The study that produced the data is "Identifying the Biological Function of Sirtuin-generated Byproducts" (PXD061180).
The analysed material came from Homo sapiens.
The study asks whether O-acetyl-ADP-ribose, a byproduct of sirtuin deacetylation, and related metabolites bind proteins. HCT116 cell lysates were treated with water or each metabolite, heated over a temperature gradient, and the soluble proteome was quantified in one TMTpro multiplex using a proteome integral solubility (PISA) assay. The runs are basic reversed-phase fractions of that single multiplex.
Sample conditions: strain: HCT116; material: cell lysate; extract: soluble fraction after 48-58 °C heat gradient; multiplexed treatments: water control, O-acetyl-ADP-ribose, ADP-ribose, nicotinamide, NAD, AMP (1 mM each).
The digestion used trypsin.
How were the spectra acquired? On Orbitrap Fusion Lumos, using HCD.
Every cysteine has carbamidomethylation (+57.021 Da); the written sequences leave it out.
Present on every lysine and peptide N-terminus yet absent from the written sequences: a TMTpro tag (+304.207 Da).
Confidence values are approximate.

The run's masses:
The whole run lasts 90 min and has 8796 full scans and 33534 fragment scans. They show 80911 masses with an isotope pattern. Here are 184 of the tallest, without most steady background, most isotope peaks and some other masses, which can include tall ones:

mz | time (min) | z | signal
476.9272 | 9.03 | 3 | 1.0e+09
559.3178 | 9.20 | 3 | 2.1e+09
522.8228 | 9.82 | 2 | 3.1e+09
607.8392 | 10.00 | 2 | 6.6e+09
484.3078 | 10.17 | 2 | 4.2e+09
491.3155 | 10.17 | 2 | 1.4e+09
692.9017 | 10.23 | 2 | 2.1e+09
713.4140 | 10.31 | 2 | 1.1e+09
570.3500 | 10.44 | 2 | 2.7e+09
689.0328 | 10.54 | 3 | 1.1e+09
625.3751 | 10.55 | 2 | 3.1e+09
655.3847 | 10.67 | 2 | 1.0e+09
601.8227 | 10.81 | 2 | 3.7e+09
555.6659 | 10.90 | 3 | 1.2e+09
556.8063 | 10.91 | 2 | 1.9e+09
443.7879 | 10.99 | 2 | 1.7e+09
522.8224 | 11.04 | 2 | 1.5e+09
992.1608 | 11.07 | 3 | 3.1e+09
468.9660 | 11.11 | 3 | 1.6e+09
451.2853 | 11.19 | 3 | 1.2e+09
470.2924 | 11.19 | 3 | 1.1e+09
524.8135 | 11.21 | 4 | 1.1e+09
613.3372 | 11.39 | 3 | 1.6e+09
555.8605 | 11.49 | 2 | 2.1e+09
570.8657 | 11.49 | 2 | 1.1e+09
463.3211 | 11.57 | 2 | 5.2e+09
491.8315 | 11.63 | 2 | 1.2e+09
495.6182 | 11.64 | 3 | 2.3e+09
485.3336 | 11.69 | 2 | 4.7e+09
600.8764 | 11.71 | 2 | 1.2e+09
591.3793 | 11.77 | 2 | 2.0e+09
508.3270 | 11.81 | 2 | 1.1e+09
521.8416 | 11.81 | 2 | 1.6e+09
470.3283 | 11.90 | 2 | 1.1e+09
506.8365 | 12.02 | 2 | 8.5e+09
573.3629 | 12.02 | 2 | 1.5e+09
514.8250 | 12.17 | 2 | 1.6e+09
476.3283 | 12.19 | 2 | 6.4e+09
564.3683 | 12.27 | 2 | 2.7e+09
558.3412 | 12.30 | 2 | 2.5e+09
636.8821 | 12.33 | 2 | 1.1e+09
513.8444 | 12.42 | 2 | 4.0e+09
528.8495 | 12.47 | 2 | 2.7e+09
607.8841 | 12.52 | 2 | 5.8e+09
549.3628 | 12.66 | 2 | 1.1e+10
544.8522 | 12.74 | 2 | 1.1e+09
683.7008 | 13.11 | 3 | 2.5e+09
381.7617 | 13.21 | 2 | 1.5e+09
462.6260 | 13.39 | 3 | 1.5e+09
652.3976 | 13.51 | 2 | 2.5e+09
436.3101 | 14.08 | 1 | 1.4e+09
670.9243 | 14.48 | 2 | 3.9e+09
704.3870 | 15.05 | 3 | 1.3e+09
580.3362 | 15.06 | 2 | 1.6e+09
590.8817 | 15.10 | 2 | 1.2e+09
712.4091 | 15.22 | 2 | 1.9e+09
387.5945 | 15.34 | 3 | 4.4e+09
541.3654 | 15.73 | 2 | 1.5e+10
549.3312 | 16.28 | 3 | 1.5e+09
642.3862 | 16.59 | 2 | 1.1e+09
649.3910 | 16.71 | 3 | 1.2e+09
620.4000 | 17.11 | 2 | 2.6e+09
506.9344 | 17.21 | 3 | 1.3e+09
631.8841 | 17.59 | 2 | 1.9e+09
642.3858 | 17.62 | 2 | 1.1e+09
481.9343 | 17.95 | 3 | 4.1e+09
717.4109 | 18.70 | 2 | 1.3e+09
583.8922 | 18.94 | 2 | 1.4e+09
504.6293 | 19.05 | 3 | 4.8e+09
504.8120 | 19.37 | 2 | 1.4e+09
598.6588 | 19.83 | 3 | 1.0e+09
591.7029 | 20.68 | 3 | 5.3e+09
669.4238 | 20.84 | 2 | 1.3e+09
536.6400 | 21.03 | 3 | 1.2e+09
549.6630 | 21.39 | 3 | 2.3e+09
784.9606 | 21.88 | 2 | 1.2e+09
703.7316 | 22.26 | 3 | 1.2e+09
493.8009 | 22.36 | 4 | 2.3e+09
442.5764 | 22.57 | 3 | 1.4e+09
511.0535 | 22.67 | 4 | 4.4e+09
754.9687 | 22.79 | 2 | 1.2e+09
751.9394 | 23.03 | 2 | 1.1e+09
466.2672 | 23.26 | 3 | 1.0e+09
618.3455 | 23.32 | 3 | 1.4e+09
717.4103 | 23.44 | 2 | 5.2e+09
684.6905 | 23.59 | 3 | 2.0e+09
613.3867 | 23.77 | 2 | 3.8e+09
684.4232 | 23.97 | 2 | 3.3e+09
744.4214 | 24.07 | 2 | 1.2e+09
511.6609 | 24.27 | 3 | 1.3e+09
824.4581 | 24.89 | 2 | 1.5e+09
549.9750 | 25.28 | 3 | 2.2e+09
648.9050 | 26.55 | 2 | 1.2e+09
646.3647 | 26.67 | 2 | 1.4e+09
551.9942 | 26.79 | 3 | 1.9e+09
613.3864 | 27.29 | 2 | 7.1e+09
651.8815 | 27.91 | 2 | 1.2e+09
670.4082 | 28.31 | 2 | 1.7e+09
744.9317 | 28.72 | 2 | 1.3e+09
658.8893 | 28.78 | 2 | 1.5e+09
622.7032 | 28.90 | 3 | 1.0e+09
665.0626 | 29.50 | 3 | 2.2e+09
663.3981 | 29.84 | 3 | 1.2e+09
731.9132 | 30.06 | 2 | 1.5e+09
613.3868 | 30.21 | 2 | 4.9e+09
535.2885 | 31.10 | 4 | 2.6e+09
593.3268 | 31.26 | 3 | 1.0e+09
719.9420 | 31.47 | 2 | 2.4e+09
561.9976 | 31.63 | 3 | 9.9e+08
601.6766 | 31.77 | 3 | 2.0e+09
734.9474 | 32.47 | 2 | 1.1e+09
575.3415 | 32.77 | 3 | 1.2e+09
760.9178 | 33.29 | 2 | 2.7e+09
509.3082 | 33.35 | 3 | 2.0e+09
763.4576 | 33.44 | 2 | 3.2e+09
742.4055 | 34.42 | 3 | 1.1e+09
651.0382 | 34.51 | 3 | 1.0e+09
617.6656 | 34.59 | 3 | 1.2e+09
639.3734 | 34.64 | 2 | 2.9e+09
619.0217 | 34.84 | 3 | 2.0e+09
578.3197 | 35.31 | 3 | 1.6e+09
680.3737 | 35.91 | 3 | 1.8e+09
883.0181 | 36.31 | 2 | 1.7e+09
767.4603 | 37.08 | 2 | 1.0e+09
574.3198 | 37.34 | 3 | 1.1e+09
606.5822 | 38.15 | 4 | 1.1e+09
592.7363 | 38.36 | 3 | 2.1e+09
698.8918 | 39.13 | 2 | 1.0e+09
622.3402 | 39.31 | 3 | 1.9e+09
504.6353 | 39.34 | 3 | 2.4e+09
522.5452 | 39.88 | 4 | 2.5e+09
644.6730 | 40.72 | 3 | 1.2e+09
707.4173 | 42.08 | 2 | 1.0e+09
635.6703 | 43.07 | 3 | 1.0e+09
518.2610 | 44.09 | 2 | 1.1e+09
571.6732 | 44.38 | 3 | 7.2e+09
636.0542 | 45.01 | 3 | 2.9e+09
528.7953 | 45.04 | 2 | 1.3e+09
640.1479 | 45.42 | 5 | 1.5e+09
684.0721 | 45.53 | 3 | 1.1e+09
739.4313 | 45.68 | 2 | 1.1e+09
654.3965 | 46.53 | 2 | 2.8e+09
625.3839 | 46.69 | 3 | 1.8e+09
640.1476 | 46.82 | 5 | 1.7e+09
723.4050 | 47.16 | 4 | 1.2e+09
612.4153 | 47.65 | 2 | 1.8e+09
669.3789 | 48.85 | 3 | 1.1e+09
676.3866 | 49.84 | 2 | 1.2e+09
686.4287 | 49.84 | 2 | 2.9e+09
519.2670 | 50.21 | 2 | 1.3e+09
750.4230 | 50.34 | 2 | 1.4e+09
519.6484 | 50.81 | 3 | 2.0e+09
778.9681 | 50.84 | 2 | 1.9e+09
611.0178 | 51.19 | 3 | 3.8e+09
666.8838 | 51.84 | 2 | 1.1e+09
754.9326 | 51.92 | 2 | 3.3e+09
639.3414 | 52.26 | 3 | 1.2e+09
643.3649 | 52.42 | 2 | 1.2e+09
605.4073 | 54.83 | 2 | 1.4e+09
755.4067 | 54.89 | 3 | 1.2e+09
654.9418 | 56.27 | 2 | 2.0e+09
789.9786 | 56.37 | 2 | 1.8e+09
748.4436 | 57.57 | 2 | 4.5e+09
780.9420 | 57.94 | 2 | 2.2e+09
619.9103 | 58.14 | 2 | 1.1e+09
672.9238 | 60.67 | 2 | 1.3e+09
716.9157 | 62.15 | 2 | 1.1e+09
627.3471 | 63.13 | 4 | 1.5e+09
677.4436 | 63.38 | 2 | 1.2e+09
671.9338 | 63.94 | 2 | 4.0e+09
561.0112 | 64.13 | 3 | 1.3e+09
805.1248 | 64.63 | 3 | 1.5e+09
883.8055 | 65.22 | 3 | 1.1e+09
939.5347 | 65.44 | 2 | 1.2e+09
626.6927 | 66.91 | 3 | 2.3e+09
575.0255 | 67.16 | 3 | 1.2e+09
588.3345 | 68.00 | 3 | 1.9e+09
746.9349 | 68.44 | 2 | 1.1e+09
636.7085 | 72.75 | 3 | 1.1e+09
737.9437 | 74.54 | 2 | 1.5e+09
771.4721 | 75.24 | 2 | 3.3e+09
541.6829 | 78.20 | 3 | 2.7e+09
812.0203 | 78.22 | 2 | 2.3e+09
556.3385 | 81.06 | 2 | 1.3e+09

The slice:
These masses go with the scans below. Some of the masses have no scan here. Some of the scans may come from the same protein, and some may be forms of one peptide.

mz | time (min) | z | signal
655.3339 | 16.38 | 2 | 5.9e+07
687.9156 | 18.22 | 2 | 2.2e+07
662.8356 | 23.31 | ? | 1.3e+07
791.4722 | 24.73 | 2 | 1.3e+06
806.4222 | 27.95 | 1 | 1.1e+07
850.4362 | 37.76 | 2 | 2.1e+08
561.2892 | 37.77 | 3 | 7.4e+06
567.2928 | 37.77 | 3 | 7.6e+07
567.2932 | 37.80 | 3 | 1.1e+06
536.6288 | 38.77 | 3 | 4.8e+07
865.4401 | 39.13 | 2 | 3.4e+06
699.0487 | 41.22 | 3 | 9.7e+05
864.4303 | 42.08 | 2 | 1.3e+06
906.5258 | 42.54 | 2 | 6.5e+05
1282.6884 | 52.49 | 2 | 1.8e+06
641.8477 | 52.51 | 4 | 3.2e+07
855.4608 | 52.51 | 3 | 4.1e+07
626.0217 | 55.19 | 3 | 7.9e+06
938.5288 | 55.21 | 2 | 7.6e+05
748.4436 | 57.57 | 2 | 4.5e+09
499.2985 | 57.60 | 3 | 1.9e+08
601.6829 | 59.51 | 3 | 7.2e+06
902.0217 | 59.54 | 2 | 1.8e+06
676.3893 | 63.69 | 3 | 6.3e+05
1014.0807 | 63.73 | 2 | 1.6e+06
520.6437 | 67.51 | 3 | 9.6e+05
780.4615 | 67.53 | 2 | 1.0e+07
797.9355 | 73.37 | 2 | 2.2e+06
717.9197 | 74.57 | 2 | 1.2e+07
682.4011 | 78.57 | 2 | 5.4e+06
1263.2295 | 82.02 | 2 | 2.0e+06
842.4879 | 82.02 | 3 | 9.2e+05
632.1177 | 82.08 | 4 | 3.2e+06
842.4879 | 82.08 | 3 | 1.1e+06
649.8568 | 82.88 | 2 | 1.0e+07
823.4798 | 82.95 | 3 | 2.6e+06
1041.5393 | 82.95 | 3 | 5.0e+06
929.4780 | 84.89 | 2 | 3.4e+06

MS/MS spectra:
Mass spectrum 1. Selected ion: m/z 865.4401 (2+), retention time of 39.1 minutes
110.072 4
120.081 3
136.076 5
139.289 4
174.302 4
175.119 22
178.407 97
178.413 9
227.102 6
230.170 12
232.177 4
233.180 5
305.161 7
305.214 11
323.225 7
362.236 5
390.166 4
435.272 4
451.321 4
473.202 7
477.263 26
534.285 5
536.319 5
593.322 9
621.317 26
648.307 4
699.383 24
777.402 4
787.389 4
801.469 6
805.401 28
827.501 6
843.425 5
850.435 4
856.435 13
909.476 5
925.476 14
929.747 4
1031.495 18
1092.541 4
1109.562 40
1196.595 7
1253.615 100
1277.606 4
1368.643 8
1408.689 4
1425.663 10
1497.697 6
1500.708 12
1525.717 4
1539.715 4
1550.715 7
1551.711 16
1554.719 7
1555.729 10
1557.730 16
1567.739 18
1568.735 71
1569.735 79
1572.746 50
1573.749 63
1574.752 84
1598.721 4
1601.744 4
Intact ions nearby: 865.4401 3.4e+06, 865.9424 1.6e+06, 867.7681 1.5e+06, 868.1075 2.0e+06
Best match: GDGSPSPEYTLFR
Conf.: almost certain, 99%
Assignments: imm. F (120.081), imm. Y (136.076), y1 (175.119), y2-NH3 (305.161), tag ion (305.214), b1 (362.236), int PEY (390.166), y3 (435.272), b2 (477.263), b3 (534.285), y4 (536.319), a4 (593.322), b4 (621.317), y5 (699.383), a6 (777.402), b6-H2O (787.389), b6 (805.401), parent-H2O^2+ (856.435), y7 (925.476), b8 (1031.495), y9-NH3 (1092.541), y9 (1109.562), y10 (1196.595), y11 (1253.615), b10-H2O (1277.606), y12 (1368.643), b11 (1408.689)

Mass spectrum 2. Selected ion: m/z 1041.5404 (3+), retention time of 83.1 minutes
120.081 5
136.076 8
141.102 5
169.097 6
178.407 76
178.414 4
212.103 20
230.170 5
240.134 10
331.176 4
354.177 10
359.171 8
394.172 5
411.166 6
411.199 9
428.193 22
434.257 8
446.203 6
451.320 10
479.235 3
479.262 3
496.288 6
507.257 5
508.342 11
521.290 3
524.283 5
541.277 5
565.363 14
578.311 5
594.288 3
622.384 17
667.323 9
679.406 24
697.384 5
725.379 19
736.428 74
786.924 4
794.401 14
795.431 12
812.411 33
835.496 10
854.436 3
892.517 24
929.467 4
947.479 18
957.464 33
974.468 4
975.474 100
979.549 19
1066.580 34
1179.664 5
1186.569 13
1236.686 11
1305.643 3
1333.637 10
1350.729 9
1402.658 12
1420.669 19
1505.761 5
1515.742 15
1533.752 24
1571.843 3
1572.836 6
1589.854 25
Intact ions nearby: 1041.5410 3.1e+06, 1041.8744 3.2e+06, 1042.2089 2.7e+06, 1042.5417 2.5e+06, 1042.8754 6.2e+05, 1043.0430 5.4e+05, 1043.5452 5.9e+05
Best match: ESGFSYPNFSLPAANGLSSGVGGGGGK
Conf.: almost certain, 99%
Assignments: imm. F (120.081), imm. Y (136.076), int PA-CO (141.102), int PA (169.097), int PN (212.103), int PAA (240.134), int PAAN (354.177), int PNF (359.171), int PAANG (411.199), b1 (434.257), int PNFS (446.203), y1 (451.320), y2 (508.342), b2 (521.290), int PAANGL (524.283), y3 (565.363), b3 (578.311), y4 (622.384), y5 (679.406), a4 (697.384), b4 (725.379), y6 (736.428), y16-NH3^2+ (786.924), b5-H2O (794.401), y16^2+ (795.431), b5 (812.411), y7 (835.496), y8 (892.517), a6 (947.479), b6-H2O (957.464), b6 (975.474), y9 (979.549), y10 (1066.580), y11 (1179.664), b8 (1186.569), y12 (1236.686), a9 (1305.643), b9 (1333.637), y13 (1350.729), b10-H2O (1402.658), b10 (1420.669), a11 (1505.761), b11-H2O (1515.742), b11 (1533.752), y16-H2O (1571.843), y16-NH3 (1572.836), y16 (1589.854)

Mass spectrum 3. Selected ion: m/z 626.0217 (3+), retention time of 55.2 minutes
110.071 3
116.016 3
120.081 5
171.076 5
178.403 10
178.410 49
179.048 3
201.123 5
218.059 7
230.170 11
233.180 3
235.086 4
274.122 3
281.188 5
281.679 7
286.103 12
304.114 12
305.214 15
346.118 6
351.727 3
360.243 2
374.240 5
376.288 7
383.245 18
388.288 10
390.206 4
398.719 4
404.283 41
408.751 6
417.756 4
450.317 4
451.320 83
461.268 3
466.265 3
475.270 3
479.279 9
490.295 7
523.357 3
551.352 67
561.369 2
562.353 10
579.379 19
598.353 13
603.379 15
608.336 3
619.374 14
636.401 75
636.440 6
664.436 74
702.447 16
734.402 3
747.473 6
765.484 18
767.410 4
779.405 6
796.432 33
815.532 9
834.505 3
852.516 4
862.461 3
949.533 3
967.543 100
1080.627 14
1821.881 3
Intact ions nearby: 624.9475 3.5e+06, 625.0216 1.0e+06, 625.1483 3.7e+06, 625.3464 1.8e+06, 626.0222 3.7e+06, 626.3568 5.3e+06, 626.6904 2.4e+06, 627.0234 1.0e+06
Best match: VFITSDLCGQK
Conf.: almost certain, 99%
Assignments: imm. F (120.081), int CG (218.059), int LC (274.122), y2-NH3^2+ (281.679), int TSD-H2O (286.103), int TSD (304.114), tag ion (305.214), int CGQ (346.118), a1 (376.288), y4-NH3^2+ (390.206), y4^2+ (398.719), b1 (404.283), y1 (451.320), a2 (523.357), b2 (551.352), y2-H2O (561.369), y2-NH3 (562.353), y2 (579.379), y3-NH3 (619.374), y3 (636.401), a3 (636.440), b3 (664.436), b4-H2O (747.473), b4 (765.484), y4-NH3 (779.405), y4 (796.432), b5-H2O (834.505), b5 (852.516), b6-H2O (949.533), b6 (967.543), b7 (1080.627)

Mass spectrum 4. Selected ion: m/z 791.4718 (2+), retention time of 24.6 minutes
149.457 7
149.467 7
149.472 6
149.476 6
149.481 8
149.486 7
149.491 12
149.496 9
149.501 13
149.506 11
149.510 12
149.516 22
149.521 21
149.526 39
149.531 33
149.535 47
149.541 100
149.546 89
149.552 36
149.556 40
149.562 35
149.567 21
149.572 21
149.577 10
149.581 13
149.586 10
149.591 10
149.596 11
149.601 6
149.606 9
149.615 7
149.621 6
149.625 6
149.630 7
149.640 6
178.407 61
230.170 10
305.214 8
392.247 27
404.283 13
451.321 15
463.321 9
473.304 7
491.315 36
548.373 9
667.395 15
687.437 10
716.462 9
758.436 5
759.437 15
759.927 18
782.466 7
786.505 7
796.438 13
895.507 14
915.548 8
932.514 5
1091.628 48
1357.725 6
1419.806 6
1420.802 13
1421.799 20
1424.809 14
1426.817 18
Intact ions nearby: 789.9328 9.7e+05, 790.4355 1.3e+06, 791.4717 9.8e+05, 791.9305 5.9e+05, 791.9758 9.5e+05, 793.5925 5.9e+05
Best match: SVPVVESEK
Conf.: almost certain, 99%
Assignments: tag ion (305.214), b1 (392.247), y1 (451.321), a2 (463.321), b2-H2O (473.304), b2 (491.315), y3 (667.395), b4 (687.437), parent-H2O^2+ (782.466), b5 (786.505), y4 (796.438), y5 (895.507), b6 (915.548), y7 (1091.628)

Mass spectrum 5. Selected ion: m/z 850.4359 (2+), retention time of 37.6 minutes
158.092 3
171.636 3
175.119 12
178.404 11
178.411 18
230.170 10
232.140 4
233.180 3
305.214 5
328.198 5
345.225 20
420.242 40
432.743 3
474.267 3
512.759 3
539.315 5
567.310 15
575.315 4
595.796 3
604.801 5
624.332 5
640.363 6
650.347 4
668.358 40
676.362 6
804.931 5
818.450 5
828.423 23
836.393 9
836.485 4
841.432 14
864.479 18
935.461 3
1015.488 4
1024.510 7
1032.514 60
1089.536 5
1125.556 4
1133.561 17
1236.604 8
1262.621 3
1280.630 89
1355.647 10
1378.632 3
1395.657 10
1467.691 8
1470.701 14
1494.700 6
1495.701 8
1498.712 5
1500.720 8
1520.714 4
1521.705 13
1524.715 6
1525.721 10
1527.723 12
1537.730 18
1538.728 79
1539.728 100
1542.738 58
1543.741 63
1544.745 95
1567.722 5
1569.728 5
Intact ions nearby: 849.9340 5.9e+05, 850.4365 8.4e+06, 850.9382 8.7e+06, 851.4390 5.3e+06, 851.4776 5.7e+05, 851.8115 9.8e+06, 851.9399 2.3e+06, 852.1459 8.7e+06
Best match: DFTPVCTTELGR
Conf.: almost certain, 99%
Assignments: y1-NH3 (158.092), y1 (175.119), y2 (232.140), tag ion (305.214), y3-NH3 (328.198), y3 (345.225), b1 (420.242), y4 (474.267), a2 (539.315), b2 (567.310), y5 (575.315), a3 (640.363), b3-H2O (650.347), b3 (668.358), y6 (676.362), y7 (836.393), a5 (836.485), parent-H2O^2+ (841.432), b5 (864.479), y8 (935.461), y9-NH3 (1015.488), b6 (1024.510), y9 (1032.514), b7 (1125.556), y10 (1133.561), y11-H2O (1262.621), y11 (1280.630), b9 (1355.647)

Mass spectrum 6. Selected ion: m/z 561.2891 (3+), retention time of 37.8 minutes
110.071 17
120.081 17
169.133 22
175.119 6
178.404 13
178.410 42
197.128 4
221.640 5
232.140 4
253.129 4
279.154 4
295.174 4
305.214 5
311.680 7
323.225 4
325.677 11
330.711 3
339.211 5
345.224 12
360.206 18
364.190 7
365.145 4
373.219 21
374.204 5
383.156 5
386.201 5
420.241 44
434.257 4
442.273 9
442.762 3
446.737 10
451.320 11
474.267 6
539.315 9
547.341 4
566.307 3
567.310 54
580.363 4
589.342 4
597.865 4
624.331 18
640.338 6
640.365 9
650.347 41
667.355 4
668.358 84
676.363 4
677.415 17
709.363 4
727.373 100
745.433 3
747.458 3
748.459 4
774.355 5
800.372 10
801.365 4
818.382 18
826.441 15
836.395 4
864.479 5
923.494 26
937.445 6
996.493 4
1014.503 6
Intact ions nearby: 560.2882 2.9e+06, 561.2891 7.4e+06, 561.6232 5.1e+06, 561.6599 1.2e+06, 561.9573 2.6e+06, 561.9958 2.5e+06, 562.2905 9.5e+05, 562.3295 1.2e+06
Best match: DFTPVCTT[-18.0106]ELGR
Conf.: about even, 50%
Other contenders: DFTPVCT[-18.0106]TELGR - about even, 40%
The peaks do not settle the modification site.
Assignments (top candidate): imm. F (120.081), int PV-CO (169.133), y1 (175.119), int PV (197.128), y2 (232.140), y5^2+ (279.154), tag ion (305.214), y3 (345.224), b1 (420.241), y4 (474.267), a2 (539.315), b2 (567.310), y6-H2O (640.338), a3 (640.365), b3-H2O (650.347), b3 (668.358), y7-H2O (800.372), y7 (818.382), b5 (864.479), y9-H2O (996.493), y9 (1014.503)

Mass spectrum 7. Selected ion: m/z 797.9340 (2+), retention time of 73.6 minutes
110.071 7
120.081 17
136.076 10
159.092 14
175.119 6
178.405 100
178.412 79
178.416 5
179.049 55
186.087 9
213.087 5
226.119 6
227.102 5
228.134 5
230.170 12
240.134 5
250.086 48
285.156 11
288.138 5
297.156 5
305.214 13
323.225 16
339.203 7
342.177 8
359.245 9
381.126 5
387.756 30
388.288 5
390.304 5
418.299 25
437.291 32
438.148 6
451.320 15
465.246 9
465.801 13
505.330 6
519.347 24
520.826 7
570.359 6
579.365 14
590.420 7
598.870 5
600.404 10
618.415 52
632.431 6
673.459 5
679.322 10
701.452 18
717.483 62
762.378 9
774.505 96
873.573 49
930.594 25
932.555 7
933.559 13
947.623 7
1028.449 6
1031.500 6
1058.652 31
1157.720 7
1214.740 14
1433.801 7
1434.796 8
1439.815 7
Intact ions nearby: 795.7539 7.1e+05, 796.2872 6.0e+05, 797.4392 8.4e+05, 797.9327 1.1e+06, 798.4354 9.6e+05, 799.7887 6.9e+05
Best match: ITVVGVGQVGMAC
Conf.: almost certain, 99%
Assignments: y1 (179.049), int GQ (186.087), int QV (228.134), y2 (250.086), int VGQ (285.156), int VGM (288.138), tag ion (305.214), int GVGQ (342.177), y3 (381.126), a1 (390.304), b1 (418.299), y4 (438.148), b2 (519.347), a3 (590.420), b3-H2O (600.404), b3 (618.415), b4 (717.483), b5 (774.505), b6 (873.573), b7 (930.594), b8 (1058.652), b9 (1157.720), b10 (1214.740)

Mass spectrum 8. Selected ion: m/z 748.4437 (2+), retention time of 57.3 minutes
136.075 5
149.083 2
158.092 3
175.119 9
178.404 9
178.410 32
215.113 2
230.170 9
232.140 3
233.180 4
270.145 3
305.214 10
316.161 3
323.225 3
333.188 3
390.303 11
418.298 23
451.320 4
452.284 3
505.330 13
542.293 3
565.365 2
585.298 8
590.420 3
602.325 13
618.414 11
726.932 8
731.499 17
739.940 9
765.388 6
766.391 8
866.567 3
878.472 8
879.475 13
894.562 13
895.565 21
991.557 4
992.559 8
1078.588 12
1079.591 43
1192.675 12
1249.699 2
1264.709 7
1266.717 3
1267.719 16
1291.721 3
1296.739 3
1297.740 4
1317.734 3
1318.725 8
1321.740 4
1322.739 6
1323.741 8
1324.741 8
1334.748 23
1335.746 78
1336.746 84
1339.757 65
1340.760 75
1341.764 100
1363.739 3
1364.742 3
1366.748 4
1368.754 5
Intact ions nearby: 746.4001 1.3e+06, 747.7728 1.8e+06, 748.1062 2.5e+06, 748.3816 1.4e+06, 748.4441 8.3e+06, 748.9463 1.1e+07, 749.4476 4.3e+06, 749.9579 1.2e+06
Best match: LSILYPATTGR
Conf.: almost certain, 99%
Assignments: imm. Y (136.075), y1-NH3 (158.092), y1 (175.119), y2-NH3 (215.113), y2 (232.140), int PAT (270.145), tag ion (305.214), y3-NH3 (316.161), y3 (333.188), a1 (390.303), b1 (418.298), b2 (505.330), y6-NH3 (585.298), a3 (590.420), y6 (602.325), b3 (618.414), b4 (731.499), y7 (765.388), a5 (866.567), y8 (878.472), b5 (894.562), y9 (991.557), y10 (1078.588)

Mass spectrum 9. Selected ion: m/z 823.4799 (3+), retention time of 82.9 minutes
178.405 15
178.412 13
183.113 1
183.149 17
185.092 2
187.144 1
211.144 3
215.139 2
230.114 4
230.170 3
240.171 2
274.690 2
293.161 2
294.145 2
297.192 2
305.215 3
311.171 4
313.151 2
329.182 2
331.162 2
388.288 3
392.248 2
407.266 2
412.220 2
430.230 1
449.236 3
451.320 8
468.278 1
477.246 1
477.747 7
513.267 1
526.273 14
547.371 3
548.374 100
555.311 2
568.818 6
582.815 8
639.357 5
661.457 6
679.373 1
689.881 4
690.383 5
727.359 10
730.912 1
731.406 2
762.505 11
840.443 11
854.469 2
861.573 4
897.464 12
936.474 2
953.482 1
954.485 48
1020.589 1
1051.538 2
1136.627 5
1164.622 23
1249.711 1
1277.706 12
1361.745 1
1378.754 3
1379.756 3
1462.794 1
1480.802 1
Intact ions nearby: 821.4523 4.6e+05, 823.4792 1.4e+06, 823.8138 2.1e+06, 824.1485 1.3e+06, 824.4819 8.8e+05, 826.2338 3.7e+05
Best match: SYGDLGGPIITTQVTIPK
Conf.: almost certain, 99%
Assignments: int PI-CO (183.149), int IT-CO (187.144), int PI (211.144), int IT (215.139), int TQ (230.114), y2^2+ (274.690), tag ion (305.215), int TQV-H2O (311.171), int TTQ-H2O (313.151), int TQV (329.182), int TTQ (331.162), b1 (392.248), int TTQV (430.230), y1 (451.320), y2 (548.374), b2 (555.311), y3 (661.457), b4 (727.359), y4 (762.505), b5 (840.443), y5 (861.573), b6 (897.464), b7-H2O (936.474), b7 (954.485), b8 (1051.538), a9 (1136.627), b9 (1164.622), a10 (1249.711), b10 (1277.706), b11 (1378.754), b11 M+1 (1379.756)

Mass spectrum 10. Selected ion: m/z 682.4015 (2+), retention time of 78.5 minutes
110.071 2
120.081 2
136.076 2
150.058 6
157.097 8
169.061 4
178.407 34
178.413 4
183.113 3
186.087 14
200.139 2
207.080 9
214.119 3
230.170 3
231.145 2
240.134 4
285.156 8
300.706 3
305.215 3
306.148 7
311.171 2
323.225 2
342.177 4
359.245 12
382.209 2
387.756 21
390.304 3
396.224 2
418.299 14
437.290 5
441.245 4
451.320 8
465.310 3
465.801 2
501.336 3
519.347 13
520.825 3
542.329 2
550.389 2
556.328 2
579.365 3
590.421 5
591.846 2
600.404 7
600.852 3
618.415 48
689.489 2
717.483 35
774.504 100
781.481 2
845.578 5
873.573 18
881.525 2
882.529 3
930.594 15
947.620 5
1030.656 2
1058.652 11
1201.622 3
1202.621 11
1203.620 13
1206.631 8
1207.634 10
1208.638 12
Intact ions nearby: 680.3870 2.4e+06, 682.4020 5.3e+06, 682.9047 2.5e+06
Relative to scan 7, the neutral mass is about 231.06 Da lighter. Shared peaks include that scan's b1, b2, b3, b4, b5, b6, b7 and b8. Shifted by that mass: that scan's y3 to 150.058 (y1 here), y4 to 207.080 (y2 here).
Best match: ITVVGVGQVGM
Conf.: almost certain, 99%
Assignments: y1 (150.058), int VG (157.097), int GQ (186.087), y2 (207.080), int GVG (214.119), int VGQ (285.156), tag ion (305.215), y3 (306.148), int GVGQ (342.177), a1 (390.304), b1 (418.299), b2-H2O (501.336), b2 (519.347), a3 (590.421), b3-H2O (600.404), b3 (618.415), a4 (689.489), b4 (717.483), b5 (774.504), a6 (845.578), b6 (873.573), b7 (930.594), a8 (1030.656), b8 (1058.652)

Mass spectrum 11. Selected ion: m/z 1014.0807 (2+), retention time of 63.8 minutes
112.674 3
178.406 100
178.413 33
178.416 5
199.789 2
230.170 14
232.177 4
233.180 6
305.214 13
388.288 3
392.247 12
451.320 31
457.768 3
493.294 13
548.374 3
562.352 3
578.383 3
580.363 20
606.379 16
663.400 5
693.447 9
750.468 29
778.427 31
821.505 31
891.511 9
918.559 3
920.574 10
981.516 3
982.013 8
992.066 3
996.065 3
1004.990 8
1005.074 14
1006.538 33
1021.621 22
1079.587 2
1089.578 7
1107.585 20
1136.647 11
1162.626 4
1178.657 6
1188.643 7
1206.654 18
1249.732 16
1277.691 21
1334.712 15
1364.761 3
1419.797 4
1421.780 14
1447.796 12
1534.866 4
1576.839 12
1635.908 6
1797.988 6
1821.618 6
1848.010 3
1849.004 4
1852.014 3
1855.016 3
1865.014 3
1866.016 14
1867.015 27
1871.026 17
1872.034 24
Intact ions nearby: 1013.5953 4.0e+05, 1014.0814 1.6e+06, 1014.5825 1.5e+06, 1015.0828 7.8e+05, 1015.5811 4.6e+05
Best match: STLGDLDTVAGLEK
Conf.: almost certain, 99%
Assignments: tag ion (305.214), b1 (392.247), y1 (451.320), b2 (493.294), y2-H2O (562.352), a3 (578.383), y2 (580.363), b3 (606.379), b4 (663.400), y3 (693.447), y4 (750.468), b5 (778.427), y5 (821.505), b6 (891.511), y6 (920.574), parent-H2O^2+ (1005.074), b7 (1006.538), y7 (1021.621), a8 (1079.587), b8-H2O (1089.578), b8 (1107.585), y8 (1136.647), a9 (1178.657), b9-H2O (1188.643), b9 (1206.654), y9 (1249.732), b10 (1277.691), b11 (1334.712), y10 (1364.761), a12 (1419.797), y11 (1421.780), b12 (1447.796), y12 (1534.866), b13 (1576.839), y13 (1635.908)

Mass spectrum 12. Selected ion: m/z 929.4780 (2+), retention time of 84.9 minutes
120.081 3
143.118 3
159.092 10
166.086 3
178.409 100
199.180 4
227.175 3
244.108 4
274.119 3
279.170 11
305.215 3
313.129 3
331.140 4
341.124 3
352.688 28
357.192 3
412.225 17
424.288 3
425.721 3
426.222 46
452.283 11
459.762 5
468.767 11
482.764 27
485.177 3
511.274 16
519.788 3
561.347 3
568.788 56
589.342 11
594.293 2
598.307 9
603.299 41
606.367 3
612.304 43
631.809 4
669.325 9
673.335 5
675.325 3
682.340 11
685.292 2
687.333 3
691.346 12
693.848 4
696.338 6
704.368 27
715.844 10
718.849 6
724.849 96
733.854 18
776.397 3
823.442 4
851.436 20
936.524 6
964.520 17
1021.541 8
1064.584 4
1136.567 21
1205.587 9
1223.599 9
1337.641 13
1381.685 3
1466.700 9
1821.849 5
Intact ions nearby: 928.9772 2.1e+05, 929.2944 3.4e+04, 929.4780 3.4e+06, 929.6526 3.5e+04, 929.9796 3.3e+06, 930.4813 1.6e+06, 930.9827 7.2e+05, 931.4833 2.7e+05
Best match: FHDFLGDSWGILF
Conf.: almost certain, 99%
Assignments: imm. F (120.081), imm. W (159.092), y1 (166.086), int IL-CO (199.180), int IL (227.175), int WG (244.108), int SW (274.119), y2 (279.170), tag ion (305.215), int SWG-H2O (313.129), int SWG (331.140), int WGI (357.192), a1 (424.288), b1 (452.283), b6^2+ (511.274), a2 (561.347), b7^2+ (568.788), b2 (589.342), b8-H2O^2+ (603.299), b8^2+ (612.304), b9-H2O^2+ (696.338), b3 (704.368), b10-H2O^2+ (724.849), b10^2+ (733.854), a4 (823.442), b4 (851.436), a5 (936.524), b5 (964.520), b6 (1021.541), b7 (1136.567), b8-H2O (1205.587), b8 (1223.599), b10 (1466.700)

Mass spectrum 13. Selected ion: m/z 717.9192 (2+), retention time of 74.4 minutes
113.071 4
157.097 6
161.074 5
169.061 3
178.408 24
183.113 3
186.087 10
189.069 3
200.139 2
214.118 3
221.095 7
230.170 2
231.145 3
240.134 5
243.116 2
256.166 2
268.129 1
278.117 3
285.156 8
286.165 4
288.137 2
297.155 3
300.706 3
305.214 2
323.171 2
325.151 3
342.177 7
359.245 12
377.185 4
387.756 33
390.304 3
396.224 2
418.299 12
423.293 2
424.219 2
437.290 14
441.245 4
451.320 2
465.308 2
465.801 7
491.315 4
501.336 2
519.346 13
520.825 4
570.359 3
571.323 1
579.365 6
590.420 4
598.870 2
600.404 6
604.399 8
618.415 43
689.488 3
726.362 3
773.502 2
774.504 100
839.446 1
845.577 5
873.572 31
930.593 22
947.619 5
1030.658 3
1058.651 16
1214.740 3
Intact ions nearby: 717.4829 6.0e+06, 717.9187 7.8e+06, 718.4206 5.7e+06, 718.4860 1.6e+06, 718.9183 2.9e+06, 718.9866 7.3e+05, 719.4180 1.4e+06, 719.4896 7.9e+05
Against scan 10, this peptide measures about 71.04 Da heavier. Recurring here: scan 10's b1, b2, b3, b5, b6, b7 and b8. Moved by the same mass: that scan's y1 to 221.095 (y2 here), y2 to 278.117 (y3 here), y3 to 377.185 (y4 here).
Best match: ITVVGVGQVGMA
Conf.: almost certain, 99%
Assignments: int VG (157.097), int GM-CO (161.074), int GQ (186.087), int GM (189.069), int GVG (214.118), y2 (221.095), int VVG (256.166), y3 (278.117), int VGQ (285.156), int VGM (288.137), tag ion (305.214), int GVGQ (342.177), y4 (377.185), a1 (390.304), b1 (418.299), b2-H2O (501.336), b2 (519.346), a3 (590.420), b3-H2O (600.404), b3 (618.415), b5 (774.504), a6 (845.577), b6 (873.572), b7 (930.593), a8 (1030.658), b8 (1058.651), b10 (1214.740)

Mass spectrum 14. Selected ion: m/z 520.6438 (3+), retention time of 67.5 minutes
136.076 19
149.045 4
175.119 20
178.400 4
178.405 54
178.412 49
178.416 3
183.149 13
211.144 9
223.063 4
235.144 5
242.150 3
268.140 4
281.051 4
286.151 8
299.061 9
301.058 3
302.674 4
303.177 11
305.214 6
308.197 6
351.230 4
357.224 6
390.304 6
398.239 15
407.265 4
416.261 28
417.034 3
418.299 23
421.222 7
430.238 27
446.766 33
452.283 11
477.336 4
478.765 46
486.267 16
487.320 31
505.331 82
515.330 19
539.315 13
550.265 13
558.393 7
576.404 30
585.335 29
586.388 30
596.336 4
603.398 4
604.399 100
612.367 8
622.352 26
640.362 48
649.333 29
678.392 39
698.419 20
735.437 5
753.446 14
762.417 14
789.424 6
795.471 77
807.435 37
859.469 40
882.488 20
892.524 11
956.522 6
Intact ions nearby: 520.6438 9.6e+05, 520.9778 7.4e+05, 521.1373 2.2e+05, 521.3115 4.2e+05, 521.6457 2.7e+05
Best match: LSVPPLVEVM[+15.9949]R
Conf.: almost certain, 99%
Assignments: y1 (175.119), int PL-CO (183.149), int PL (211.144), tag ion (305.214), int PPL (308.197), y3-CH4SO (357.224), a1 (390.304), y7-CH4SO^2+ (398.239), int VPPL (407.265), b1 (418.299), y3 (421.222), y7^2+ (430.238), y8-CH4SO^2+ (446.766), a2 (477.336), y8^2+ (478.765), y4-CH4SO (486.267), b2-H2O (487.320), b2 (505.331), y4 (550.265), a3 (576.404), y5-CH4SO (585.335), b3-H2O (586.388), b3 (604.399), y5 (649.333), y6-CH4SO (698.419), y6 (762.417), y7-CH4SO (795.471), y7 (859.469), y8-CH4SO (892.524), y8 (956.522)

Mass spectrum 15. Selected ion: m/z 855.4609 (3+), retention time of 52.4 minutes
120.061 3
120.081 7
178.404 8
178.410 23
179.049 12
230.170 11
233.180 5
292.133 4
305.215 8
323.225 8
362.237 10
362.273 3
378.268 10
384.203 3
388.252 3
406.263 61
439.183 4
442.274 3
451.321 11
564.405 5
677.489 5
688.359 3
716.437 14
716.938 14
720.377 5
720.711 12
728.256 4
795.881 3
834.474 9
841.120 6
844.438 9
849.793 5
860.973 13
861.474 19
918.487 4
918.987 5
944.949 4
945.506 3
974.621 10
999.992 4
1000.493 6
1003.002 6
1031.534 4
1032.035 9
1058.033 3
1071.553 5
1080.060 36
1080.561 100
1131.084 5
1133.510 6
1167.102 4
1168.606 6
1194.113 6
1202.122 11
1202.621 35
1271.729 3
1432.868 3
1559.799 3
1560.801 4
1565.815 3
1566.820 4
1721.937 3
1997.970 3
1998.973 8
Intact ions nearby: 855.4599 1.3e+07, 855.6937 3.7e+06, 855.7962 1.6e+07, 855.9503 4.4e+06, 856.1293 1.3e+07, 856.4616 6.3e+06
Best match: TPPEDCEGPFRPAEILK
Conf.: almost certain, 99%
Assignments: imm. F (120.081), tag ion (305.215), a1 (378.268), b1 (406.263), int PPED (439.183), y1 (451.321), y2 (564.405), y3 (677.489), y10^2+ (716.437), y10^2+ M+1 (716.938), y16^3+ (720.377), int PPEDCE (728.256), b11^2+ (795.881), b5 (844.438), parent-NH3^3+ (849.793), y12^2+ (860.973), y12^2+ M+1 (861.474), y13^2+ (918.487), y13^2+ M+1 (918.987), y6 (974.621), y15^2+ (1031.534), y15^2+ M+1 (1032.035), y16-NH3^2+ (1071.553), y16^2+ (1080.060), b7 (1133.510)

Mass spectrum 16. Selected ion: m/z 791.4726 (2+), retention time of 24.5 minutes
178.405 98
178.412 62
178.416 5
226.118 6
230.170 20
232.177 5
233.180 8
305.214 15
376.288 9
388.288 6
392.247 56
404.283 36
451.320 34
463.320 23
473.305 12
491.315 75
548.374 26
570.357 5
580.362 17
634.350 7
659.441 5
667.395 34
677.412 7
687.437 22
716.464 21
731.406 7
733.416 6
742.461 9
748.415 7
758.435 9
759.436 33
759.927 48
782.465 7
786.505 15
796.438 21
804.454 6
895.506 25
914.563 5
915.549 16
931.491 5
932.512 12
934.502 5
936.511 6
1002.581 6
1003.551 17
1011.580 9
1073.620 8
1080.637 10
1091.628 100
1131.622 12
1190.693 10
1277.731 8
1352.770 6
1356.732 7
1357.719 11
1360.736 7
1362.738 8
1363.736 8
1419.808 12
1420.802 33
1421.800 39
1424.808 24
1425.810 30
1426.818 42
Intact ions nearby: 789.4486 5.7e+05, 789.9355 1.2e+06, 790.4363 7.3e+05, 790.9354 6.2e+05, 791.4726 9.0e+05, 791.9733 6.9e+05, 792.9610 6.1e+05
Same precursor as scan 4 and at about the same time. The peaks in common include scan 4's b4, b5, b6, y1, y3, y4, y5 and y7.
Best match: SVPVVESEK
Conf.: almost certain, 99%
Assignments: tag ion (305.214), b1 (392.247), y1 (451.320), a2 (463.320), b2-H2O (473.305), b2 (491.315), b3-H2O (570.357), y2 (580.362), a4 (659.441), y3 (667.395), b4 (687.437), parent-H2O^2+ (782.465), b5 (786.505), y4 (796.438), y5 (895.506), b6 (915.549), b7 (1002.581), y7-H2O (1073.620), y7 (1091.628), b8 (1131.622), y8 (1190.693)

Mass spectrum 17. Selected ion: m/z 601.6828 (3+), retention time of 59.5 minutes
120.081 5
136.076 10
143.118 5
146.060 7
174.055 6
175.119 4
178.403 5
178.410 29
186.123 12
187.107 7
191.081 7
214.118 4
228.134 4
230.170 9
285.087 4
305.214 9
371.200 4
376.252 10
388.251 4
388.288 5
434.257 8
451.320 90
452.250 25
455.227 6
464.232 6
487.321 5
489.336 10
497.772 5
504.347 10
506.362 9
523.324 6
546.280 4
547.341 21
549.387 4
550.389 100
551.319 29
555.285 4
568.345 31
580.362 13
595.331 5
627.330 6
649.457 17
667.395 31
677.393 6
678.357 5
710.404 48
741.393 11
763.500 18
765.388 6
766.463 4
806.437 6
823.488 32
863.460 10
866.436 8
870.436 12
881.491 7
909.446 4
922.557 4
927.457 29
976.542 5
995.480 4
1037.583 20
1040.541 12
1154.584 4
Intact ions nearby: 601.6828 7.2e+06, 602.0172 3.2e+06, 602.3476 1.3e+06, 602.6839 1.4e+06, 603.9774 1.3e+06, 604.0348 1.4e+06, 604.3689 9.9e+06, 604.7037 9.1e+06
Best match: EIYLVDVSEK
Conf.: almost certain, 99%
Assignments: imm. Y (136.076), tag ion (305.214), b1 (434.257), y1 (451.320), b2 (547.341), y2 (580.362), y3 (667.395), b3 (710.404), y4 (766.463), b4 (823.488), y5 (881.491), b5 (922.557), b6 (1037.583)

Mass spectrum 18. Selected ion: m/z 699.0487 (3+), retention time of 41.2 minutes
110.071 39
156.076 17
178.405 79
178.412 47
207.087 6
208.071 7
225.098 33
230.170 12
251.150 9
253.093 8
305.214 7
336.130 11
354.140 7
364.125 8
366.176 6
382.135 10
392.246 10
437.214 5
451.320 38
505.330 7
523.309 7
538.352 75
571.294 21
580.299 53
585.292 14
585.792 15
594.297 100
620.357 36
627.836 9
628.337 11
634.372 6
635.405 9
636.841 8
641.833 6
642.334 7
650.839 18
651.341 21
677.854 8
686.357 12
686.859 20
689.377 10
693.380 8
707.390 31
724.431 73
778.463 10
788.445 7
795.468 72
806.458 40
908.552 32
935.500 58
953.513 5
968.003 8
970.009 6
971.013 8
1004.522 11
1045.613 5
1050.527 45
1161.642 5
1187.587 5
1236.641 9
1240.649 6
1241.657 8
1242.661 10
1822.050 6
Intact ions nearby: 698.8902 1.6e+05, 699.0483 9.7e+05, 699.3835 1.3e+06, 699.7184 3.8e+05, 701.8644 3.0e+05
Best match: SIDSVEDHLAWSK
Conf.: almost certain, 99%
Assignments: imm. H (110.071), int DH-CO (225.098), int HL (251.150), int DH (253.093), tag ion (305.214), int EDH-H2O (364.125), int DHL (366.176), int EDH (382.135), b1 (392.246), int DHLA (437.214), y1 (451.320), b2 (505.330), y6^2+ (523.309), y2 (538.352), b8-H2O^2+ (585.292), b8-H2O^2+ M+1 (585.792), b8^2+ (594.297), b3 (620.357), b9-H2O^2+ (641.833), b9-H2O^2+ M+1 (642.334), b9^2+ (650.839), b9^2+ M+1 (651.341), b10^2+ (686.357), b10^2+ M+1 (686.859), b4-H2O (689.377), b4 (707.390), y3 (724.431), a5 (778.463), b5-H2O (788.445), y4 (795.468), b5 (806.458), y5 (908.552), b6 (935.500), y6 (1045.613), b7 (1050.527), b8 (1187.587)

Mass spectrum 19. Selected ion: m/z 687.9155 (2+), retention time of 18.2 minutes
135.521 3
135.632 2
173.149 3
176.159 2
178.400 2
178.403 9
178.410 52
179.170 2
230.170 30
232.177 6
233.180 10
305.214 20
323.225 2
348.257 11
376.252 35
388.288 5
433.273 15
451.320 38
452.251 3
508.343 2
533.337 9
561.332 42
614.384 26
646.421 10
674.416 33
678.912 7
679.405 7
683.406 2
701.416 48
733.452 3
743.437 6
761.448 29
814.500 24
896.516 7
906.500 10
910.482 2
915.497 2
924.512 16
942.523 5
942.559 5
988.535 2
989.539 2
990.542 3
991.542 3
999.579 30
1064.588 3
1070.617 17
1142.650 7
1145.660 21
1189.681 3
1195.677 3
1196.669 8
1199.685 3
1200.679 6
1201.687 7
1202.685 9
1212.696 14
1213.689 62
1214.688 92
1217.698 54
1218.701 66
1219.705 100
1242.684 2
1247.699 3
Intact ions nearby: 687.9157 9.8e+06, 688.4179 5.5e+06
Best match: AGQLSYK
Conf.: almost certain, 99%
Assignments: tag ion (305.214), a1 (348.257), b1 (376.252), b2 (433.273), y1 (451.320), a3 (533.337), b3 (561.332), y2 (614.384), a4 (646.421), b4 (674.416), parent-H2O^2+ (678.912), parent-NH3^2+ (679.405), y3-H2O (683.406), y3 (701.416), a5 (733.452), b5-H2O (743.437), b5 (761.448), y4 (814.500), a6 (896.516), b6-H2O (906.500), b6 (924.512), y5 (942.559), y6 (999.579)

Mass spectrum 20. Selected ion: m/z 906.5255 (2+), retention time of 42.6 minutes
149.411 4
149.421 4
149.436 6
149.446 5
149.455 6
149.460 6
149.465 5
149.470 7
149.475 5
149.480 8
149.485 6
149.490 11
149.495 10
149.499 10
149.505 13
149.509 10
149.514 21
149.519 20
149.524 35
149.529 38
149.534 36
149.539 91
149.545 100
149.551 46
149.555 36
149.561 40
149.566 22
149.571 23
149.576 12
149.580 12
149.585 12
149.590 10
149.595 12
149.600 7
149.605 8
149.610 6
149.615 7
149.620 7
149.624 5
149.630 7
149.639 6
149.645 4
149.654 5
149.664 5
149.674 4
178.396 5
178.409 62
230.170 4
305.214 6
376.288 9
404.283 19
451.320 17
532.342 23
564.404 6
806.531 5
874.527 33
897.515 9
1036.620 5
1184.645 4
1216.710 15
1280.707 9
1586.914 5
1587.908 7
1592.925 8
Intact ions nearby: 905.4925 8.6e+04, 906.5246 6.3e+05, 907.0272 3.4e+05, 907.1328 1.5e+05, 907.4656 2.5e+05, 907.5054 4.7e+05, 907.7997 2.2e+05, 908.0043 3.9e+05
Best match: VQPM[+15.9949]TEELLK
Conf.: highly likely, 90%
Assignments: tag ion (305.214), a1 (376.288), b1 (404.283), y1 (451.320), b2 (532.342), y2 (564.404), y4 (806.531), parent-CH4SO^2+ (874.527), parent-H2O^2+ (897.515), y6 (1036.620), b8-CH4SO (1184.645), y8-CH4SO (1216.710), y8 (1280.707)

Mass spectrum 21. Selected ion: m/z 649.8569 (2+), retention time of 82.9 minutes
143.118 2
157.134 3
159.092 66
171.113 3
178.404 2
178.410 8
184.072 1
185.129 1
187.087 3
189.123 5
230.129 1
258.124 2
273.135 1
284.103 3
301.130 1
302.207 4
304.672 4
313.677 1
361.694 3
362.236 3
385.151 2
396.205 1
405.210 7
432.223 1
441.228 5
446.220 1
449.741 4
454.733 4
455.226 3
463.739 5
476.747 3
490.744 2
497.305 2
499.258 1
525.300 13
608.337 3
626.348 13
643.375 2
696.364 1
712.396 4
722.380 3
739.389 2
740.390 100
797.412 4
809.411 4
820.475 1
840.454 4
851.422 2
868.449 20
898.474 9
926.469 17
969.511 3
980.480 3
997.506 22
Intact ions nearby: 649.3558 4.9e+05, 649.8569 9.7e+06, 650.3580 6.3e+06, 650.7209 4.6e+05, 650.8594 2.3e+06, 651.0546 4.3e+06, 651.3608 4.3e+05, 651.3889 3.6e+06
Best match: GYTNWAIGL
Conf.: almost certain, 99%
Assignments: int AI-CO (157.134), imm. W (159.092), y2-H2O (171.113), int AI (185.129), y2 (189.123), int WA-CO (230.129), int WA (258.124), int NW-CO (273.135), int NW (301.130), y3 (302.207), b1 (362.236), a2 (497.305), b2 (525.300), b3-H2O (608.337), b3 (626.348), a4 (712.396), b4-H2O (722.380), b4 (740.390), a5 (898.474), b5 (926.469), a6 (969.511), b6-NH3 (980.480), b6 (997.506)

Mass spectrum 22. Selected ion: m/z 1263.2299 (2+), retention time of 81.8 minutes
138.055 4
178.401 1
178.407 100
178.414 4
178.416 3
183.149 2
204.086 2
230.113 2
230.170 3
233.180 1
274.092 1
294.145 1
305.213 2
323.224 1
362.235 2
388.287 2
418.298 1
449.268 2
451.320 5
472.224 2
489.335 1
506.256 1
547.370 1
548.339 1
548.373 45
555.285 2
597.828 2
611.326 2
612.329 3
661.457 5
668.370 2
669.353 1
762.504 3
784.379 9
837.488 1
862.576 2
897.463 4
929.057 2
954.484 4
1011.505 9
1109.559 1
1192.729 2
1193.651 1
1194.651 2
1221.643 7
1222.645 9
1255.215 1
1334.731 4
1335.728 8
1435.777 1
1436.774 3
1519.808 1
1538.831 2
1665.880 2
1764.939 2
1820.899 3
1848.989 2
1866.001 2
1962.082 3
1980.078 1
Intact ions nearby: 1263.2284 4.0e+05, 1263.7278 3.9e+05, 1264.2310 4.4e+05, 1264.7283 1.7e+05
Relative to scan 9, the neutral mass is about 57.03 Da heavier. Shared peaks include that scan's y1, y2, y3 and y4. Shifted by that mass: scan 9's b1 to 449.268 (b2 here), b2 to 612.329 (b3 here), b4 to 784.379 (b5 here), b5 to 897.463 (b6 here), b6 to 954.484 (b7 here).
Best match: GSYGDLGGPIITTQVTIPK
Conf.: almost certain, 99%
Assignments: tag ion (305.213), b1 (362.235), b2 (449.268), y1 (451.320), y2 (548.373), b3 (612.329), y3 (661.457), b4 (669.353), y4 (762.504), b5 (784.379), b6 (897.463), y15^2+ (929.057), b7 (954.484), b8 (1011.505), a10 (1193.651), a10 M+1 (1194.651), b10 (1221.643), b10 M+1 (1222.645), b11 (1334.731), b12 (1435.777)

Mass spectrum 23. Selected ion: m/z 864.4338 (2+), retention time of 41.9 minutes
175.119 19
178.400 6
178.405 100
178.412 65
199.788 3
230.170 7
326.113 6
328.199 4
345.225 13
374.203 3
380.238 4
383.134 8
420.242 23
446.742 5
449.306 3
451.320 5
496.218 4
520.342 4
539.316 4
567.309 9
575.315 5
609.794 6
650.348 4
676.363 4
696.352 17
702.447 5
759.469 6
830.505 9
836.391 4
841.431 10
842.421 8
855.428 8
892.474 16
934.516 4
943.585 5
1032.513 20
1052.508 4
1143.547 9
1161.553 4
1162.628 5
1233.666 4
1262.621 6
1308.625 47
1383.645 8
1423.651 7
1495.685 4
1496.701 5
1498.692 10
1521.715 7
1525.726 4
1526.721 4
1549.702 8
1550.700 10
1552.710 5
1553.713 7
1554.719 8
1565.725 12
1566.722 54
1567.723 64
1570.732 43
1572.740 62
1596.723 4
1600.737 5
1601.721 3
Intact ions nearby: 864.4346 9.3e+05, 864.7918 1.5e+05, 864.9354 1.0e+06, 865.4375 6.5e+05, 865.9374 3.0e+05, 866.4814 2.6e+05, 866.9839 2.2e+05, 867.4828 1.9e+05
Compared with scan 5, the neutral mass is about 28.00 Da heavier. The peaks in common include scan 5's b1, b2, y1, y3, y5, y6, y7 and y9. Shifted by that mass: scan 5's b3 to 696.352, b5 to 892.474, b6 to 1052.508, b9 to 1383.645, y10 to 1161.553.
Best match: DFT[+27.9949]PVCTTELGR
Conf.: highly likely, 90%
Assignments: y1 (175.119), y3-NH3 (328.199), y3 (345.225), b1 (420.242), a2 (539.316), b2 (567.309), y5 (575.315), y6 (676.363), b3 (696.352), y7 (836.391), parent-H2O^2+ (855.428), b5 (892.474), y9 (1032.513), b6 (1052.508), y10-H2O (1143.547), y10 (1161.553), y11 (1308.625), b9 (1383.645)

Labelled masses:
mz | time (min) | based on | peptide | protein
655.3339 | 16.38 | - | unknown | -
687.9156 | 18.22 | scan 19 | AGQLSYK | ANAPC1
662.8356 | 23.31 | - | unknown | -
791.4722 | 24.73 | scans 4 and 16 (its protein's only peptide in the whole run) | SVPVVESEK | CWC27 (rests on one peptide)
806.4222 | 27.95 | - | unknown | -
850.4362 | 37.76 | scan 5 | DFTPVCTTELGR | PRDX6
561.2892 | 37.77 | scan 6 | DFTPVCTT[-18.0106]ELGR (site uncertain) | PRDX6
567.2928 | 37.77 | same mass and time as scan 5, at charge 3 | DFTPVCTTELGR | PRDX6
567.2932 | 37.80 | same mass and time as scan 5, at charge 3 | DFTPVCTTELGR | PRDX6
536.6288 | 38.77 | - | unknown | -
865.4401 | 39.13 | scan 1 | GDGSPSPEYTLFR | BCAM
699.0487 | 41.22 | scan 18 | SIDSVEDHLAWSK | PRDX6
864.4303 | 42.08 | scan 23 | DFT[+27.9949]PVCTTELGR | PRDX6
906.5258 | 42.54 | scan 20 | VQPM[+15.9949]TEELLK | PDE4DIP
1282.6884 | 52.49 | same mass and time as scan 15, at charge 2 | TPPEDCEGPFRPAEILK | NUP153
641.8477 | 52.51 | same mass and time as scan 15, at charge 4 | TPPEDCEGPFRPAEILK | NUP153
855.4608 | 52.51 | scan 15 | TPPEDCEGPFRPAEILK | NUP153
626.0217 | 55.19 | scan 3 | VFITSDLCGQK | ANAPC1
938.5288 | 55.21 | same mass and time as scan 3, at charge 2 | VFITSDLCGQK | ANAPC1
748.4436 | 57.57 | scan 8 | LSILYPATTGR | PRDX6
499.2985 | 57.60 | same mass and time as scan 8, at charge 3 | LSILYPATTGR | PRDX6
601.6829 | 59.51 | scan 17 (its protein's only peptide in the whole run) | EIYLVDVSEK | PARP14 (rests on one peptide)
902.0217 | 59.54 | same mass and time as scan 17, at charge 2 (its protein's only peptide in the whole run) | EIYLVDVSEK | PARP14 (rests on one peptide)
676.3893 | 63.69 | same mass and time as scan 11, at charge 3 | STLGDLDTVAGLEK | PDE4DIP
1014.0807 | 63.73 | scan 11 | STLGDLDTVAGLEK | PDE4DIP
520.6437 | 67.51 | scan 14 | LSVPPLVEVM[+15.9949]R | BCAM
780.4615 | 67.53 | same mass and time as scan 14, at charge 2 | LSVPPLVEVM[+15.9949]R | BCAM
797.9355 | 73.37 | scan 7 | ITVVGVGQVGMAC | LDHB
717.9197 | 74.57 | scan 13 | ITVVGVGQVGMA | LDHB
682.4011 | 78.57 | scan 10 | ITVVGVGQVGM | LDHB
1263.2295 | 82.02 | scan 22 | GSYGDLGGPIITTQVTIPK | HNRNPK
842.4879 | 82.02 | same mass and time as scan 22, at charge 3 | GSYGDLGGPIITTQVTIPK | HNRNPK
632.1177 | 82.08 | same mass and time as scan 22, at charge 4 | GSYGDLGGPIITTQVTIPK | HNRNPK
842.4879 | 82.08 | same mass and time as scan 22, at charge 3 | GSYGDLGGPIITTQVTIPK | HNRNPK
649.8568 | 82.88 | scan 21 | GYTNWAIGL | LDHB
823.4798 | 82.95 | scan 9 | SYGDLGGPIITTQVTIPK | HNRNPK
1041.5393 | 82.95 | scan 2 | ESGFSYPNFSLPAANGLSSGVGGGGGK | NUP153
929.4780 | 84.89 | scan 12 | FHDFLGDSWGILF | PRDX6

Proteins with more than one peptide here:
- Scans 1 and 14: 2 peptides of Basal cell adhesion molecule (BCAM, P50895). These scans cover residues 35-45 and 293-305 of its 628 residues.
- Scans 2 and 15: 2 peptides of Nuclear pore complex protein Nup153 (NUP153, P49790). These scans cover residues 422-448 and 588-604 of its 1475 residues.
- Scans 3 and 19: 2 peptides of Anaphase-promoting complex subunit 1 (ANAPC1, Q9H1A4). These scans cover residues 430-440 and 1703-1709 of its 1944 residues.
- Scans 5, 6, 8, 12, 18 and 23: 4 peptides of Peroxiredoxin-6 (PRDX6, P30041). These scans cover residues 25-37, 42-53, 72-84 and 145-155 of its 224 residues.
- Scans 7, 10, 13 and 21: 4 peptides of L-lactate dehydrogenase B chain (LDHB, P07195). These scans cover residues 24-36 and 247-255 of its 334 residues.
- Scans 9 and 22: 2 peptides of Heterogeneous nuclear ribonucleoprotein K (HNRNPK, P61978). These scans cover residues 378-396 of its 463 residues.
- Scans 11 and 20: 2 peptides of Myomegalin (PDE4DIP, Q5VU43). These scans cover residues 211-220 and 740-753 of its 2346 residues.